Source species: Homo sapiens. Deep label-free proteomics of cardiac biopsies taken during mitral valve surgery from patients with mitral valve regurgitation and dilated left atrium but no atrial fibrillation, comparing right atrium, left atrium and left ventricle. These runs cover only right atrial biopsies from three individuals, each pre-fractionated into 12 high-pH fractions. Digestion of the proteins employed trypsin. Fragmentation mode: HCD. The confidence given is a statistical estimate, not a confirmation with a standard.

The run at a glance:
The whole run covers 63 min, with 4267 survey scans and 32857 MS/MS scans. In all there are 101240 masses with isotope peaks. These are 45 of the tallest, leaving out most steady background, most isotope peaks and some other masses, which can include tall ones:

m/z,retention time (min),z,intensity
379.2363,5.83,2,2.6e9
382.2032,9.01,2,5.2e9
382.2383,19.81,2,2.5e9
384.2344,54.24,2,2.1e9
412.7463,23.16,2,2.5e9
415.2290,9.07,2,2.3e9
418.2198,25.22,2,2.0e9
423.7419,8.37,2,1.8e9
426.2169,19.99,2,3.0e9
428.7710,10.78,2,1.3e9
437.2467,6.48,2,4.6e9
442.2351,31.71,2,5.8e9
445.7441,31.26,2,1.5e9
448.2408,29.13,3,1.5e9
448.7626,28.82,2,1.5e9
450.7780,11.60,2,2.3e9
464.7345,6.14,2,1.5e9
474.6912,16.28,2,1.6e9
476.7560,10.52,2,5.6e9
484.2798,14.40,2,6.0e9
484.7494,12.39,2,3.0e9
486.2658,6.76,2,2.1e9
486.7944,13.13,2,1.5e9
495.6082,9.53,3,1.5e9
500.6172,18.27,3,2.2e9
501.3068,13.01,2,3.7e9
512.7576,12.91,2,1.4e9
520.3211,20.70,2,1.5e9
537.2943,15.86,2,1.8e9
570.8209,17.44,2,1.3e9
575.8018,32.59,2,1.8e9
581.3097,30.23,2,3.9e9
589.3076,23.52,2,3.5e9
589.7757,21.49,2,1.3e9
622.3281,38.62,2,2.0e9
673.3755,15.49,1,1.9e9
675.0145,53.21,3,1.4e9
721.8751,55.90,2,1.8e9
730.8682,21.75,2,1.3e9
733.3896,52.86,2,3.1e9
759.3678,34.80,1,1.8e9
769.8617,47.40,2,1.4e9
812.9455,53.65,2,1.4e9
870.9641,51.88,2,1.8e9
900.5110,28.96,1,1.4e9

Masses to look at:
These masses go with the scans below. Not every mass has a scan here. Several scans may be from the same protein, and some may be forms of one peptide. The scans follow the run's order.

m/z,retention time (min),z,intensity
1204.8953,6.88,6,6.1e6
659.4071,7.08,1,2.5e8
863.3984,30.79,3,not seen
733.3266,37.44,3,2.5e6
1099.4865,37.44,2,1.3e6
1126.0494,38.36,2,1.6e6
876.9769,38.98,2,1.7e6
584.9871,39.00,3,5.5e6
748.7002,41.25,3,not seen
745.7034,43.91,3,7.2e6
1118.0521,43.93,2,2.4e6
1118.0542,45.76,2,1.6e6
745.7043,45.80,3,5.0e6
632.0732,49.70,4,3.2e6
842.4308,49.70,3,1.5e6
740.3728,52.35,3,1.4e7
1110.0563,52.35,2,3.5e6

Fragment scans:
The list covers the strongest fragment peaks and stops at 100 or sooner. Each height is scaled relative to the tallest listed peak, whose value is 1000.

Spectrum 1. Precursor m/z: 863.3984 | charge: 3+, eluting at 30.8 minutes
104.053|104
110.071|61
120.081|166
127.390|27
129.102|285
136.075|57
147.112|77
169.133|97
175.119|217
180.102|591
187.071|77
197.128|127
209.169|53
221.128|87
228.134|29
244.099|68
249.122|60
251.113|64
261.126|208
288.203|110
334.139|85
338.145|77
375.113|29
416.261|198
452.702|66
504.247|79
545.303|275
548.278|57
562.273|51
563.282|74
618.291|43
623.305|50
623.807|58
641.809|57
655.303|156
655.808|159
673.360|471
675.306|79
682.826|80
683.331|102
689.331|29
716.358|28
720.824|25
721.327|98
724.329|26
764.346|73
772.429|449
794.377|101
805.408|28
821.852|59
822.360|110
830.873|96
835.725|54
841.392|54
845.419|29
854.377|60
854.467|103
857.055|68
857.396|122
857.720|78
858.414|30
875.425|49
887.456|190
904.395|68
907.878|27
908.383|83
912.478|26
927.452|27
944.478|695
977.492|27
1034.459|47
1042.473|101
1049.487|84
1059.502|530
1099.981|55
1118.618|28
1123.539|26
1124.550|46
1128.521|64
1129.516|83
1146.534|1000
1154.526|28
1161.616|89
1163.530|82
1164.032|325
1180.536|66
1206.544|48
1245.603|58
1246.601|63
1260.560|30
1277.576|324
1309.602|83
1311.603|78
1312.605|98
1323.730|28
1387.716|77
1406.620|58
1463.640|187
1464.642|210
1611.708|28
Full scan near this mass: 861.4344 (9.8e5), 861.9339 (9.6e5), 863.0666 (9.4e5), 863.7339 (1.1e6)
Proposed sequence: LM(+15.99)KDNKETFGEMSDGDVQEQLR with an M+2 precursor
Certainty: confident
Alternative assignments: none found
From: Matrix-remodeling-associated protein 7 (MXRA7, P84157)
Assigned peaks:
- 104.05: immonium M
- 120.08: immonium F
- 175.12: y1
- 187.07: internal GE
- 197.13: b2-CH4SO
- 221.13: internal TF-CO
- 228.13: internal VQ
- 249.12: internal TF
- 261.13: b2
- 288.20: y2
- 334.14: internal FGE
- 375.11: internal SDGD
- 416.26: y3
- 504.25: b4
- 545.30: y4
- 562.27: b9²⁺
- 618.29: b5
- 655.30: b11²⁺
- 655.81: b11²⁺ iso1
- 673.36: y5
- 720.82: b12²⁺
- 721.33: b12²⁺ iso1
- 764.35: b13²⁺
- 772.43: y6
- 821.85: b14²⁺
- 822.36: b14²⁺ iso1
- 841.39: parent-CH4SO³⁺
- 857.06: parent-NH3³⁺
- 857.40: parent-NH3³⁺ iso1
- 875.43: b7
- 887.46: y7
- 907.88: b16²⁺
- 908.38: b16²⁺ iso1
- 912.48: b8-CH4SO
- 927.45: y8-NH3
- 944.48: y8
- 1042.47: y9-NH3
- 1059.50: y9
- 1123.54: b9
- 1124.55: b9 iso1
- 1128.52: y10-H2O
- 1129.52: y10-NH3
- 1146.53: y10
- 1154.53: y20-H2O²⁺
- 1163.53: y20²⁺
- 1164.03: y20²⁺ iso1
- 1206.54: b21²⁺
- 1245.60: b11-CH4SO
- 1246.60: b11-CH4SO iso1
- 1260.56: y11-NH3
- 1277.58: y11
- 1309.60: b11
- 1406.62: y12
- 1463.64: y13
- 1464.64: y13 iso1

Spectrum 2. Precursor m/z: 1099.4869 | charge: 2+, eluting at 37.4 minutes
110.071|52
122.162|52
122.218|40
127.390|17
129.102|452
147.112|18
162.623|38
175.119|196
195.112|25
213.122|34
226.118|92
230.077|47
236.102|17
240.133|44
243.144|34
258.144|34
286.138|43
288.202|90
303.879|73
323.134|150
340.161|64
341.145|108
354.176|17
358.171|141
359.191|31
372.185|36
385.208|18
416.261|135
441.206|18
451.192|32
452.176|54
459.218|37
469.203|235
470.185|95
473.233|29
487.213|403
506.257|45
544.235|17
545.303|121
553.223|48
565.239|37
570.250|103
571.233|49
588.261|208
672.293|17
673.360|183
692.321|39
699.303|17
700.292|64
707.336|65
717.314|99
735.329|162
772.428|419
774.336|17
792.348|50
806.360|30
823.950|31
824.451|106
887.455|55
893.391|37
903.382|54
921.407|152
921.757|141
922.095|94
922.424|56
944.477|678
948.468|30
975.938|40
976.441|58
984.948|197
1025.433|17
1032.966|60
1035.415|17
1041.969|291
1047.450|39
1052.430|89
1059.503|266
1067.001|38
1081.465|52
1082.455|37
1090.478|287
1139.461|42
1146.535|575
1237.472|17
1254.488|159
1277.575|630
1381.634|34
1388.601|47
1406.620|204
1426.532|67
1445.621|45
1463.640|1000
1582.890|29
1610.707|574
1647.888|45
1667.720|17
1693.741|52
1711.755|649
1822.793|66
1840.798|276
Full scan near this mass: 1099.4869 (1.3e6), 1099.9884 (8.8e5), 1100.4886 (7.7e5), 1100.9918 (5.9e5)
Proposed sequence: DNKETFGEMSDGDVQEQLR
Certainty: confident
Alternative assignments: none found
From: Matrix-remodeling-associated protein 7 (MXRA7, P84157)
Assigned peaks:
- 175.12: y1
- 230.08: b2
- 240.13: internal KE-H2O
- 243.14: internal NK
- 258.14: internal KE
- 288.20: y2
- 340.16: b3-H2O
- 341.15: b3-NH3
- 354.18: internal NKE-H2O
- 358.17: b3
- 359.19: internal KET
- 372.19: internal NKE
- 416.26: y3
- 459.22: a4
- 469.20: b4-H2O
- 470.19: b4-NH3
- 473.23: internal NKET
- 487.21: b4
- 506.26: internal KETF
- 545.30: y4
- 570.25: b5-H2O
- 571.23: b5-NH3
- 588.26: b5
- 673.36: y5
- 707.34: a6
- 717.31: b6-H2O
- 735.33: b6
- 772.43: y6
- 774.34: b7-H2O
- 792.35: b7
- 887.46: y7
- 903.38: b8-H2O
- 944.48: y8
- 975.94: y17-H2O²⁺
- 976.44: y17-NH3²⁺
- 984.95: y17²⁺
- 1032.97: y18-H2O²⁺
- 1035.42: b9-NH3
- 1041.97: y18²⁺
- 1052.43: b9
- 1059.50: y9
- 1090.48: parent-H2O²⁺
- 1139.46: b10
- 1146.54: y10
- 1237.47: b11-NH3
- 1254.49: b11
- 1277.58: y11
- 1388.60: y12-H2O
- 1406.62: y12
- 1426.53: b13
- 1445.62: y13-H2O
- 1463.64: y13
- 1610.71: y14
- 1693.74: y15-H2O
- 1711.76: y15
- 1822.79: y16-H2O
- 1840.80: y16

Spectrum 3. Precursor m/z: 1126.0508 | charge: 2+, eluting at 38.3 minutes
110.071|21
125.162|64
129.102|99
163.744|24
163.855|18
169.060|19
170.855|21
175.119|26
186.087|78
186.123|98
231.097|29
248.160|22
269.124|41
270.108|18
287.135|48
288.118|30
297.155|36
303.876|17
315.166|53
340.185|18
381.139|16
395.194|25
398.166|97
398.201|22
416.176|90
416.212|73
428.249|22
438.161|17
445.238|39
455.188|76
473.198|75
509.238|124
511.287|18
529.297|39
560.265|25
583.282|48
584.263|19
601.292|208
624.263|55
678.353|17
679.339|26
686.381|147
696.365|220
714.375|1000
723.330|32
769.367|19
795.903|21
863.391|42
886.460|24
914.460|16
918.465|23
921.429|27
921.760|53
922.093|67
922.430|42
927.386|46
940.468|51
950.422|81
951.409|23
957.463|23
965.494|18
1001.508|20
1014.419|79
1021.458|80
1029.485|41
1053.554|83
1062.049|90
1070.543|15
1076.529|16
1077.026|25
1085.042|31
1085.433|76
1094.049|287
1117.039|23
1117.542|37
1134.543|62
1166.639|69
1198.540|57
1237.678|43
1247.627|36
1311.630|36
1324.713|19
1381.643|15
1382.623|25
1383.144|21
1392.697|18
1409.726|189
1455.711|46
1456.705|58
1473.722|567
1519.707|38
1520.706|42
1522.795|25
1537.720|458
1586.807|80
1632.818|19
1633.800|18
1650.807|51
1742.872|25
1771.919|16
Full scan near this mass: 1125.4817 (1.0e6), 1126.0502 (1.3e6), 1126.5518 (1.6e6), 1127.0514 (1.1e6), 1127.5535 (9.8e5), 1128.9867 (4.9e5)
Proposed sequence: GQTEGKIPELLASGM(+15.99)VDNM(+15.99)TK
Certainty: confident
Alternative assignments: none found
From: Leukocyte elastase inhibitor (SERPINB1, P30740)
Assigned peaks:
- 129.10: y1-H2O
- 169.06: b2-NH3
- 186.09: b2
- 186.12: internal GK
- 231.10: internal TE
- 248.16: y2
- 269.12: b3-H2O
- 270.11: b3-NH3
- 287.14: b3
- 288.12: internal TEG
- 297.16: internal EGK-H2O
- 315.17: internal EGK
- 340.19: internal IPE
- 395.19: y3
- 398.17: b4-H2O
- 416.18: b4
- 416.21: internal TEGK
- 428.25: internal EGKI
- 445.24: y4-CH4SO
- 455.19: b5-H2O
- 473.20: b5
- 509.24: y4
- 560.27: y5-CH4SO
- 583.28: b6-H2O
- 584.26: b6-NH3
- 601.29: b6
- 624.26: y5
- 686.38: a7
- 696.37: b7-H2O
- 714.38: b7
- 723.33: y6
- 769.37: y14²⁺
- 863.39: y8-CH4SO
- 886.46: y17-CH4SO²⁺
- 918.47: y17²⁺
- 927.39: y8
- 940.47: b9
- 950.42: y9-CH4SO
- 1014.42: y9
- 1021.46: y10-CH4SO
- 1053.55: b10
- 1094.05: parent-CH4SO²⁺
- 1117.04: parent-H2O²⁺
- 1117.54: parent-NH3²⁺
- 1134.54: y11-CH4SO
- 1166.64: b11
- 1198.54: y11
- 1237.68: b12
- 1247.63: y12-CH4SO
- 1311.63: y12
- 1324.71: b13
- 1473.72: y14-CH4SO
- 1519.71: y14-H2O
- 1520.71: y14-NH3
- 1537.72: y14
- 1586.81: y15-CH4SO
- 1650.81: y15
- 1742.87: b17
- 1771.92: y17-CH4SO

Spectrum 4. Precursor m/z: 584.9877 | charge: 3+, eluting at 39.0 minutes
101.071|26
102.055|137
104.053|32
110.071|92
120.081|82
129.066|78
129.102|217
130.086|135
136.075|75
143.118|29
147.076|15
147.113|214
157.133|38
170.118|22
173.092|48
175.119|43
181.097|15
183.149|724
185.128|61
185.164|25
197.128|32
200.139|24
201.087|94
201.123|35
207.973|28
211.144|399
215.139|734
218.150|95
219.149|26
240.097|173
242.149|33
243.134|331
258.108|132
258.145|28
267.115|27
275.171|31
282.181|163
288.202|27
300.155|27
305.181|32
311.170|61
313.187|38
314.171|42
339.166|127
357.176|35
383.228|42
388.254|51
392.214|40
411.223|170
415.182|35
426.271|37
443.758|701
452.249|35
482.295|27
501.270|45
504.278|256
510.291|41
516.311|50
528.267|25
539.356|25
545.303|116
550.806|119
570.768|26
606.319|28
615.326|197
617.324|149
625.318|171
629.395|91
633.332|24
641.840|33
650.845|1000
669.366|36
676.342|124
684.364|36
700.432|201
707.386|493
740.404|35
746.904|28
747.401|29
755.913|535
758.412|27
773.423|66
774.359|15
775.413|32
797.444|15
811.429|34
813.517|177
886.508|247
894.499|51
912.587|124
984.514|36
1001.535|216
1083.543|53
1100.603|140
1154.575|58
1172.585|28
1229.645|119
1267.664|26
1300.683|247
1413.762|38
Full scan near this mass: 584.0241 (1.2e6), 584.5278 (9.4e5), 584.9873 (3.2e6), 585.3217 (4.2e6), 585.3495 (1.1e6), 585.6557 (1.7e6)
Proposed sequence: LEPLAEVDLRPQSSAK
Certainty: confident
Alternative assignments: none found
From: Tubulin-specific chaperone cofactor E-like protein (TBCEL, Q5QJ74)
Assigned peaks:
- 101.07: immonium Q
- 102.06: immonium E
- 129.10: y1-H2O
- 130.09: y1-NH3
- 147.11: y1
- 157.13: internal LA-CO
- 173.09: internal AE-CO
- 183.15: internal PL-CO
- 185.13: internal LA
- 200.14: y2-H2O
- 201.09: internal AE
- 201.12: y2-NH3
- 211.14: internal PL
- 215.14: a2
- 218.15: y2
- 243.13: b2
- 282.18: internal PLA
- 300.16: internal AEV
- 305.18: y3
- 314.17: internal LAE
- 392.21: y4
- 411.22: internal EPLA
- 415.18: internal AEVD
- 443.76: y8²⁺
- 501.27: y9²⁺
- 504.28: y14³⁺
- 510.29: internal PLAEV
- 550.81: y10²⁺
- 606.32: y11-H2O²⁺
- 615.33: y11²⁺
- 617.32: y6
- 625.32: internal PLAEVD
- 641.84: y12-H2O²⁺
- 650.85: y12²⁺
- 707.39: y13²⁺
- 746.90: y14-H2O²⁺
- 747.40: y14-NH3²⁺
- 755.91: y14²⁺
- 773.42: y7
- 811.43: y15-H2O²⁺
- 886.51: y8
- 984.51: y9-NH3
- 1001.54: y9
- 1100.60: y10
- 1229.65: y11
- 1300.68: y12
- 1413.76: y13

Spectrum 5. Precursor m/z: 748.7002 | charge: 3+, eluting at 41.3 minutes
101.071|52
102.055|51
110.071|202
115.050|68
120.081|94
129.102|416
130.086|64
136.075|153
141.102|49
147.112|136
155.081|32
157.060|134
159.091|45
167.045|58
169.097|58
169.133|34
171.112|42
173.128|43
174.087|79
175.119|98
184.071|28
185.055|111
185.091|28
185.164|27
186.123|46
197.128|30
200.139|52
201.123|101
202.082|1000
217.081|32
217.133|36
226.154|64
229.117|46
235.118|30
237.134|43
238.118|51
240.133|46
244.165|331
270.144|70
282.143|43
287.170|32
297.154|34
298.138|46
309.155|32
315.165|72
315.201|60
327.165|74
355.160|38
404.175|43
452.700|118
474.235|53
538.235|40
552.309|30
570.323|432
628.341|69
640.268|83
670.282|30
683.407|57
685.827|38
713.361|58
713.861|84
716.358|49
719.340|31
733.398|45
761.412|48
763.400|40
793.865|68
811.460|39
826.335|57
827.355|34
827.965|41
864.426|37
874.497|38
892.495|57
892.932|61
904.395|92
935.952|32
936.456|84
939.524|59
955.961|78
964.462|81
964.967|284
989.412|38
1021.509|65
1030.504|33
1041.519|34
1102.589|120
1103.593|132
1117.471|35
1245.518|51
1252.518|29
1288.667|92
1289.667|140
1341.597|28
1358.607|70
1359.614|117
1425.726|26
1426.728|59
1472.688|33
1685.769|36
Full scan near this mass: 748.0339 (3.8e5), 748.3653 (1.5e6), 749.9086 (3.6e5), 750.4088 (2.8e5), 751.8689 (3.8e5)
Proposed sequence: none found

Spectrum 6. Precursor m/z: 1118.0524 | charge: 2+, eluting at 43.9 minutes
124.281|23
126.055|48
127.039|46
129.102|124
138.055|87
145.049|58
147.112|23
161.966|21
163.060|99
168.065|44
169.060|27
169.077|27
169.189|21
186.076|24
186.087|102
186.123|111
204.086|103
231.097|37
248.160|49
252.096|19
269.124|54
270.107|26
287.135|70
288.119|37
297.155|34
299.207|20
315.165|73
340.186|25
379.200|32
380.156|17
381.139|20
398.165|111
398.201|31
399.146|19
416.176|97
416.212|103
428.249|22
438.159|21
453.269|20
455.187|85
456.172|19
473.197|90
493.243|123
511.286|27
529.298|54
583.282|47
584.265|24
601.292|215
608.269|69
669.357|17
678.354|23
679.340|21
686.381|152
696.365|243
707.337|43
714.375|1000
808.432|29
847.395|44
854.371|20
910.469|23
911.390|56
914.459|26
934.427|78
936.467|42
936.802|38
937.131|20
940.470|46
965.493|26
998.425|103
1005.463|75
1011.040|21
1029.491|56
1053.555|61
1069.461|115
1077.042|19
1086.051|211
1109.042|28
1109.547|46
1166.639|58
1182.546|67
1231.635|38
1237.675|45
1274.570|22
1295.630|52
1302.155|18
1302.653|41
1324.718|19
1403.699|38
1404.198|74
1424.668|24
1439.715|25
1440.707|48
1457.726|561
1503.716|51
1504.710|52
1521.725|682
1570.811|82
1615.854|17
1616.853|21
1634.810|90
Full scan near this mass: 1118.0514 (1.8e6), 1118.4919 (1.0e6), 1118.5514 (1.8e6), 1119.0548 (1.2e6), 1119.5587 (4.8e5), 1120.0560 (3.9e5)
Relative to scan 3, the neutral mass is about 16.00 Da lighter. Shared peaks include that scan's b6, b7, b9, b10, b11, b12, b13 and y2. Moved by the same mass: scan 3's y3 to 379.20, y4 to 493.24, y5 to 608.27, y6 to 707.34, y8 to 911.39.
Proposed sequence: GQTEGKIPELLASGM(+15.99)VDNMTK
Certainty: confident
Alternative assignments: none found
From: Leukocyte elastase inhibitor (SERPINB1, P30740)
Assigned peaks:
- 129.10: y1-H2O
- 147.11: y1
- 169.06: b2-NH3
- 186.09: b2
- 186.12: internal GK
- 231.10: internal TE
- 248.16: y2
- 269.12: b3-H2O
- 270.11: b3-NH3
- 287.14: b3
- 288.12: internal TEG
- 297.16: internal EGK-H2O
- 299.21: internal GKI
- 315.17: internal EGK
- 340.19: internal IPE
- 379.20: y3
- 398.17: b4-H2O
- 399.15: b4-NH3
- 416.18: b4
- 416.21: internal TEGK
- 428.25: internal EGKI
- 453.27: internal IPEL
- 455.19: b5-H2O
- 456.17: b5-NH3
- 473.20: b5
- 493.24: y4
- 583.28: b6-H2O
- 584.27: b6-NH3
- 601.29: b6
- 608.27: y5
- 686.38: a7
- 696.37: b7-H2O
- 707.34: y6
- 714.38: b7
- 847.40: y8-CH4SO
- 854.37: y7
- 910.47: y17²⁺
- 911.39: y8
- 934.43: y9-CH4SO
- 940.47: b9
- 998.43: y9
- 1005.46: y10-CH4SO
- 1053.56: b10
- 1069.46: y10
- 1086.05: parent-CH4SO²⁺
- 1109.04: parent-H2O²⁺
- 1109.55: parent-H2O²⁺ iso1
- 1166.64: b11
- 1182.55: y11
- 1231.64: y12-CH4SO
- 1237.68: b12
- 1295.63: y12
- 1324.72: b13
- 1424.67: y13
- 1457.73: y14-CH4SO
- 1503.72: y14-H2O
- 1504.71: y14-NH3
- 1521.73: y14
- 1570.81: y15-CH4SO
- 1634.81: y15

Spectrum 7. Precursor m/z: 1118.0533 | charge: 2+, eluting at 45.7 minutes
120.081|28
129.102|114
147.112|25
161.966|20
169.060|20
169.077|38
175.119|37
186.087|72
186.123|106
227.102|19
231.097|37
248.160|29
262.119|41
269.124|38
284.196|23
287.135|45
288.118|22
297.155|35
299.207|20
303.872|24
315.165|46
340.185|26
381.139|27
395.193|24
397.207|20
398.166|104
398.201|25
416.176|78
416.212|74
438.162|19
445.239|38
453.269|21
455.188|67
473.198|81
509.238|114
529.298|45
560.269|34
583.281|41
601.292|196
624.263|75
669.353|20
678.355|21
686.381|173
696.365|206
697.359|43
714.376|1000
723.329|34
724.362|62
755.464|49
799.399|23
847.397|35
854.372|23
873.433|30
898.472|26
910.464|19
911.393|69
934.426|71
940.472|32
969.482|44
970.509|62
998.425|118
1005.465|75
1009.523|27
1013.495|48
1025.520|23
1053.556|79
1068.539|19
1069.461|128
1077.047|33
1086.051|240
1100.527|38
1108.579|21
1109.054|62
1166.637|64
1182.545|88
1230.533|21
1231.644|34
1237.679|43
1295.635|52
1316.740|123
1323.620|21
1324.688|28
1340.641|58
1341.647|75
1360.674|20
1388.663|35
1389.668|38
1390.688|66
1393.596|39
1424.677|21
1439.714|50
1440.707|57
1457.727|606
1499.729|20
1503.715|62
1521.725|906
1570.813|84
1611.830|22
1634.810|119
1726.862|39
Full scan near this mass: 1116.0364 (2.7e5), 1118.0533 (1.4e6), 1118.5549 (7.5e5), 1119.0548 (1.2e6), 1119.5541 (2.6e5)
Same precursor as scan 6, but 2 min later. A modification may sit on another residue here, which would move the fragments between the two sites. Recurring here: that scan's y9, y10, y11, y12, y13, y14, y15 and y17²⁺.
Proposed sequence: GQTEGKIPELLASGMVDNM(+15.99)TK
Certainty: confident
Alternative assignments: none found
From: Leukocyte elastase inhibitor (SERPINB1, P30740)
Assigned peaks:
- 129.10: y1-H2O
- 147.11: y1
- 169.06: b2-NH3
- 186.09: b2
- 186.12: internal GK
- 227.10: internal PE
- 231.10: internal TE
- 248.16: y2
- 269.12: b3-H2O
- 287.14: b3
- 288.12: internal TEG
- 297.16: internal EGK-H2O
- 299.21: internal GKI
- 315.17: internal EGK
- 340.19: internal IPE
- 395.19: y3
- 398.17: b4-H2O
- 416.18: b4
- 416.21: internal TEGK
- 445.24: y4-CH4SO
- 453.27: internal IPEL
- 455.19: b5-H2O
- 473.20: b5
- 509.24: y4
- 560.27: y5-CH4SO
- 583.28: b6-H2O
- 601.29: b6
- 624.26: y5
- 686.38: a7
- 696.37: b7-H2O
- 714.38: b7
- 723.33: y6
- 847.40: y8-CH4SO
- 854.37: y7
- 873.43: y16-NH3²⁺
- 910.46: y17²⁺
- 911.39: y8
- 934.43: y9-CH4SO
- 940.47: b9
- 998.43: y9
- 1005.47: y10-CH4SO
- 1025.52: y19²⁺
- 1053.56: b10
- 1069.46: y10
- 1086.05: parent-CH4SO²⁺
- 1109.05: parent-H2O²⁺
- 1166.64: b11
- 1182.55: y11
- 1237.68: b12
- 1295.64: y12
- 1360.67: y13-CH4SO
- 1424.68: y13
- 1457.73: y14-CH4SO
- 1503.72: y14-H2O
- 1521.73: y14
- 1570.81: y15-CH4SO
- 1611.83: b16
- 1634.81: y15
- 1726.86: b17

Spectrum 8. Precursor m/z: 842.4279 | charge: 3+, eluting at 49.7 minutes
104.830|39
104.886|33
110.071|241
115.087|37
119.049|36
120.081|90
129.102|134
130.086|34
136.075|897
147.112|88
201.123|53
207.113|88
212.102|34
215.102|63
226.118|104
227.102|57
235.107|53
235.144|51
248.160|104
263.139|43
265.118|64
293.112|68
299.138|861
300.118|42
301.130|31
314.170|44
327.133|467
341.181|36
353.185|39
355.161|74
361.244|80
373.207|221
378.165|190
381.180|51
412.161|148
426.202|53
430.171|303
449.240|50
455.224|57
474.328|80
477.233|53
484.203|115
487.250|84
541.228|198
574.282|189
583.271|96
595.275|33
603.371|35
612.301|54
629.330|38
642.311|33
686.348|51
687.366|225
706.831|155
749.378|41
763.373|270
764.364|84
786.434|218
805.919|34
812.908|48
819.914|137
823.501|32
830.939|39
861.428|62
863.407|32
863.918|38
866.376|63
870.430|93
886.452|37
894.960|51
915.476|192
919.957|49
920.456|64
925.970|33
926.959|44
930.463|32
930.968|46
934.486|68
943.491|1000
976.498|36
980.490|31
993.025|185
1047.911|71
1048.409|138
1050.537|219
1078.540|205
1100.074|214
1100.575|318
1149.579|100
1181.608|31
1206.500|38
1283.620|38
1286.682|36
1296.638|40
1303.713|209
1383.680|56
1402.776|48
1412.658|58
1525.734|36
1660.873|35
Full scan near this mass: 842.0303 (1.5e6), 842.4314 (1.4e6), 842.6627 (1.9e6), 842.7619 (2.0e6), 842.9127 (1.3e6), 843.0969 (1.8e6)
Proposed sequence: YYVDVPQEEVPFRYHELITK
Certainty: confident
Alternative assignments: none found
From: Tubulin-specific chaperone cofactor E-like protein (TBCEL, Q5QJ74)
Assigned peaks:
- 110.07: immonium H
- 120.08: immonium F
- 129.10: y1-H2O
- 130.09: y1-NH3
- 136.08: immonium Y
- 147.11: y1
- 215.10: internal VD
- 226.12: internal PQ
- 235.14: internal YV-CO
- 248.16: y2
- 263.14: internal YV
- 299.14: a2
- 301.13: internal YH
- 314.17: internal VDV
- 327.13: b2
- 355.16: internal PQE
- 361.24: y3
- 378.17: internal YVD
- 412.16: internal YHE-H2O
- 426.20: b3
- 430.17: internal YHE
- 474.33: y4
- 477.23: internal YVDV
- 484.20: internal PQEE
- 541.23: b4
- 583.27: internal PQEEV
- 603.37: y5
- 830.94: y13²⁺
- 894.96: y14²⁺
- 934.49: y15-H2O²⁺
- 943.49: y15²⁺
- 993.03: y16²⁺
- 1050.54: y17²⁺
- 1100.07: y18²⁺
- 1100.58: y18²⁺ iso1
- 1181.61: y19²⁺
- 1286.68: y10-NH3
- 1303.71: y10
- 1402.78: y11
- 1660.87: y13

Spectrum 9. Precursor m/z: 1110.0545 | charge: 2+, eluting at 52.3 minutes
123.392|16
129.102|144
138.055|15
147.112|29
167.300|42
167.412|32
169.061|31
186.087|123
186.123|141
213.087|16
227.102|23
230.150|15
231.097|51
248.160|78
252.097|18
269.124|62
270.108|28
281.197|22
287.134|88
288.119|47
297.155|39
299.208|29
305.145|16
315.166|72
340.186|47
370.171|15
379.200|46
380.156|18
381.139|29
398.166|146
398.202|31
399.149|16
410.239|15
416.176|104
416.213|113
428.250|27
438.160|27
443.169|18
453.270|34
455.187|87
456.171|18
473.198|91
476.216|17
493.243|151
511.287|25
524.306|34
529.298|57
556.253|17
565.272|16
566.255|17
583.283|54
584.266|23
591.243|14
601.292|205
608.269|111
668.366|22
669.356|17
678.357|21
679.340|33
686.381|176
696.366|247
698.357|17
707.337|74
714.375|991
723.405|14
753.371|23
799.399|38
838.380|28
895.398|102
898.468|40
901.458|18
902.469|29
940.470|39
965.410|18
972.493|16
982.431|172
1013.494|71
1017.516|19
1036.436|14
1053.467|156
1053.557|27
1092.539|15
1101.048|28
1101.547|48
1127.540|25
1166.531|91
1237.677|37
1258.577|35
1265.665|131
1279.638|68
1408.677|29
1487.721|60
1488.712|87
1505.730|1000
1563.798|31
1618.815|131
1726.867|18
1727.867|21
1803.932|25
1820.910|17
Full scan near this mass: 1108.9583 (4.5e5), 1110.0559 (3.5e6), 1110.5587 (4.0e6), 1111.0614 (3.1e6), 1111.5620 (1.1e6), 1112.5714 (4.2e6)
Against scan 6, this peptide measures about 16.00 Da lighter. Recurring here: scan 6's b10, b12, y1, y2, y3, y4, y5 and y6. Moved by the same mass: that scan's y7 to 838.38, y8 to 895.40, y9 to 982.43, y10 to 1053.47, y12 to 1279.64.
Proposed sequence: GQTEGKIPELLASGMVDNMTK
Certainty: confident
Alternative assignments: none found
From: Leukocyte elastase inhibitor (SERPINB1, P30740)
Assigned peaks:
- 129.10: y1-H2O
- 147.11: y1
- 169.06: b2-NH3
- 186.09: b2
- 186.12: internal GK
- 213.09: internal TE-H2O
- 227.10: internal PE
- 230.15: y2-H2O
- 231.10: internal TE
- 248.16: y2
- 269.12: b3-H2O
- 270.11: b3-NH3
- 287.13: b3
- 288.12: internal TEG
- 297.16: internal EGK-H2O
- 299.21: internal GKI
- 315.17: internal EGK
- 340.19: internal IPE
- 379.20: y3
- 398.17: b4-H2O
- 399.15: b4-NH3
- 416.18: b4
- 416.21: internal TEGK
- 428.25: internal EGKI
- 453.27: internal IPEL
- 455.19: b5-H2O
- 456.17: b5-NH3
- 473.20: b5
- 476.22: y4-NH3
- 493.24: y4
- 524.31: internal PELLA
- 583.28: b6-H2O
- 584.27: b6-NH3
- 591.24: y5-NH3
- 601.29: b6
- 608.27: y5
- 686.38: a7
- 696.37: b7-H2O
- 707.34: y6
- 714.38: b7
- 753.37: y14²⁺
- 838.38: y7
- 895.40: y8
- 902.47: y17²⁺
- 940.47: b9
- 965.41: y9-NH3
- 982.43: y9
- 1017.52: y19²⁺
- 1036.44: y10-NH3
- 1053.47: y10
- 1053.56: b10
- 1101.05: parent-H2O²⁺
- 1101.55: parent-NH3²⁺
- 1237.68: b12
- 1279.64: y12
- 1408.68: y13
- 1487.72: y14-H2O
- 1488.71: y14-NH3
- 1505.73: y14
- 1618.82: y15
- 1726.87: b17
- 1727.87: b17 iso1
- 1803.93: y17

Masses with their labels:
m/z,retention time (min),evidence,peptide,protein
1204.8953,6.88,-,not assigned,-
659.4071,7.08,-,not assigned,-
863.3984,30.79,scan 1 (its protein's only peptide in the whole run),LM(+15.99)KDNKETFGEMSDGDVQEQLR with an M+2 precursor,MXRA7 (rests on one peptide)
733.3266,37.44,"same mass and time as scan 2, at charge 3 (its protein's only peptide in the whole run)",DNKETFGEMSDGDVQEQLR,MXRA7 (rests on one peptide)
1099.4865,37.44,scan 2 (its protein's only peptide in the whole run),DNKETFGEMSDGDVQEQLR,MXRA7 (rests on one peptide)
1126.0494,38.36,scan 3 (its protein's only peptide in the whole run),GQTEGKIPELLASGM(+15.99)VDNM(+15.99)TK,SERPINB1 (rests on one peptide)
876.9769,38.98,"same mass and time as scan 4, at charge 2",LEPLAEVDLRPQSSAK,TBCEL
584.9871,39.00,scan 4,LEPLAEVDLRPQSSAK,TBCEL
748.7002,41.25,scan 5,not assigned,-
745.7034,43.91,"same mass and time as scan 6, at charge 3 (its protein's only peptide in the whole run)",GQTEGKIPELLASGM(+15.99)VDNMTK,SERPINB1 (rests on one peptide)
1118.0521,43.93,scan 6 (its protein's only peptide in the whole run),GQTEGKIPELLASGM(+15.99)VDNMTK,SERPINB1 (rests on one peptide)
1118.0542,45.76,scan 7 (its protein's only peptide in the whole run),GQTEGKIPELLASGMVDNM(+15.99)TK,SERPINB1 (rests on one peptide)
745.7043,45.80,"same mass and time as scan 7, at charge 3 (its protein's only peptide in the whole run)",GQTEGKIPELLASGMVDNM(+15.99)TK,SERPINB1 (rests on one peptide)
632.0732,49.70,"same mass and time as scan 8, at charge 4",YYVDVPQEEVPFRYHELITK,TBCEL
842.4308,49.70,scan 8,YYVDVPQEEVPFRYHELITK,TBCEL
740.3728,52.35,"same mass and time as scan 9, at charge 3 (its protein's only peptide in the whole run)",GQTEGKIPELLASGMVDNMTK,SERPINB1 (rests on one peptide)
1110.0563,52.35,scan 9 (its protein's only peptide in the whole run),GQTEGKIPELLASGMVDNMTK,SERPINB1 (rests on one peptide)

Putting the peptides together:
- Scans 1 and 2: 2 peptides of Matrix-remodeling-associated protein 7 (MXRA7, P84157). These scans cover residues 179-200 of its 204 residues.
- Scans 4 and 8: 2 peptides of Tubulin-specific chaperone cofactor E-like protein (TBCEL, Q5QJ74). These scans cover residues 307-326 and 330-345 of its 424 residues.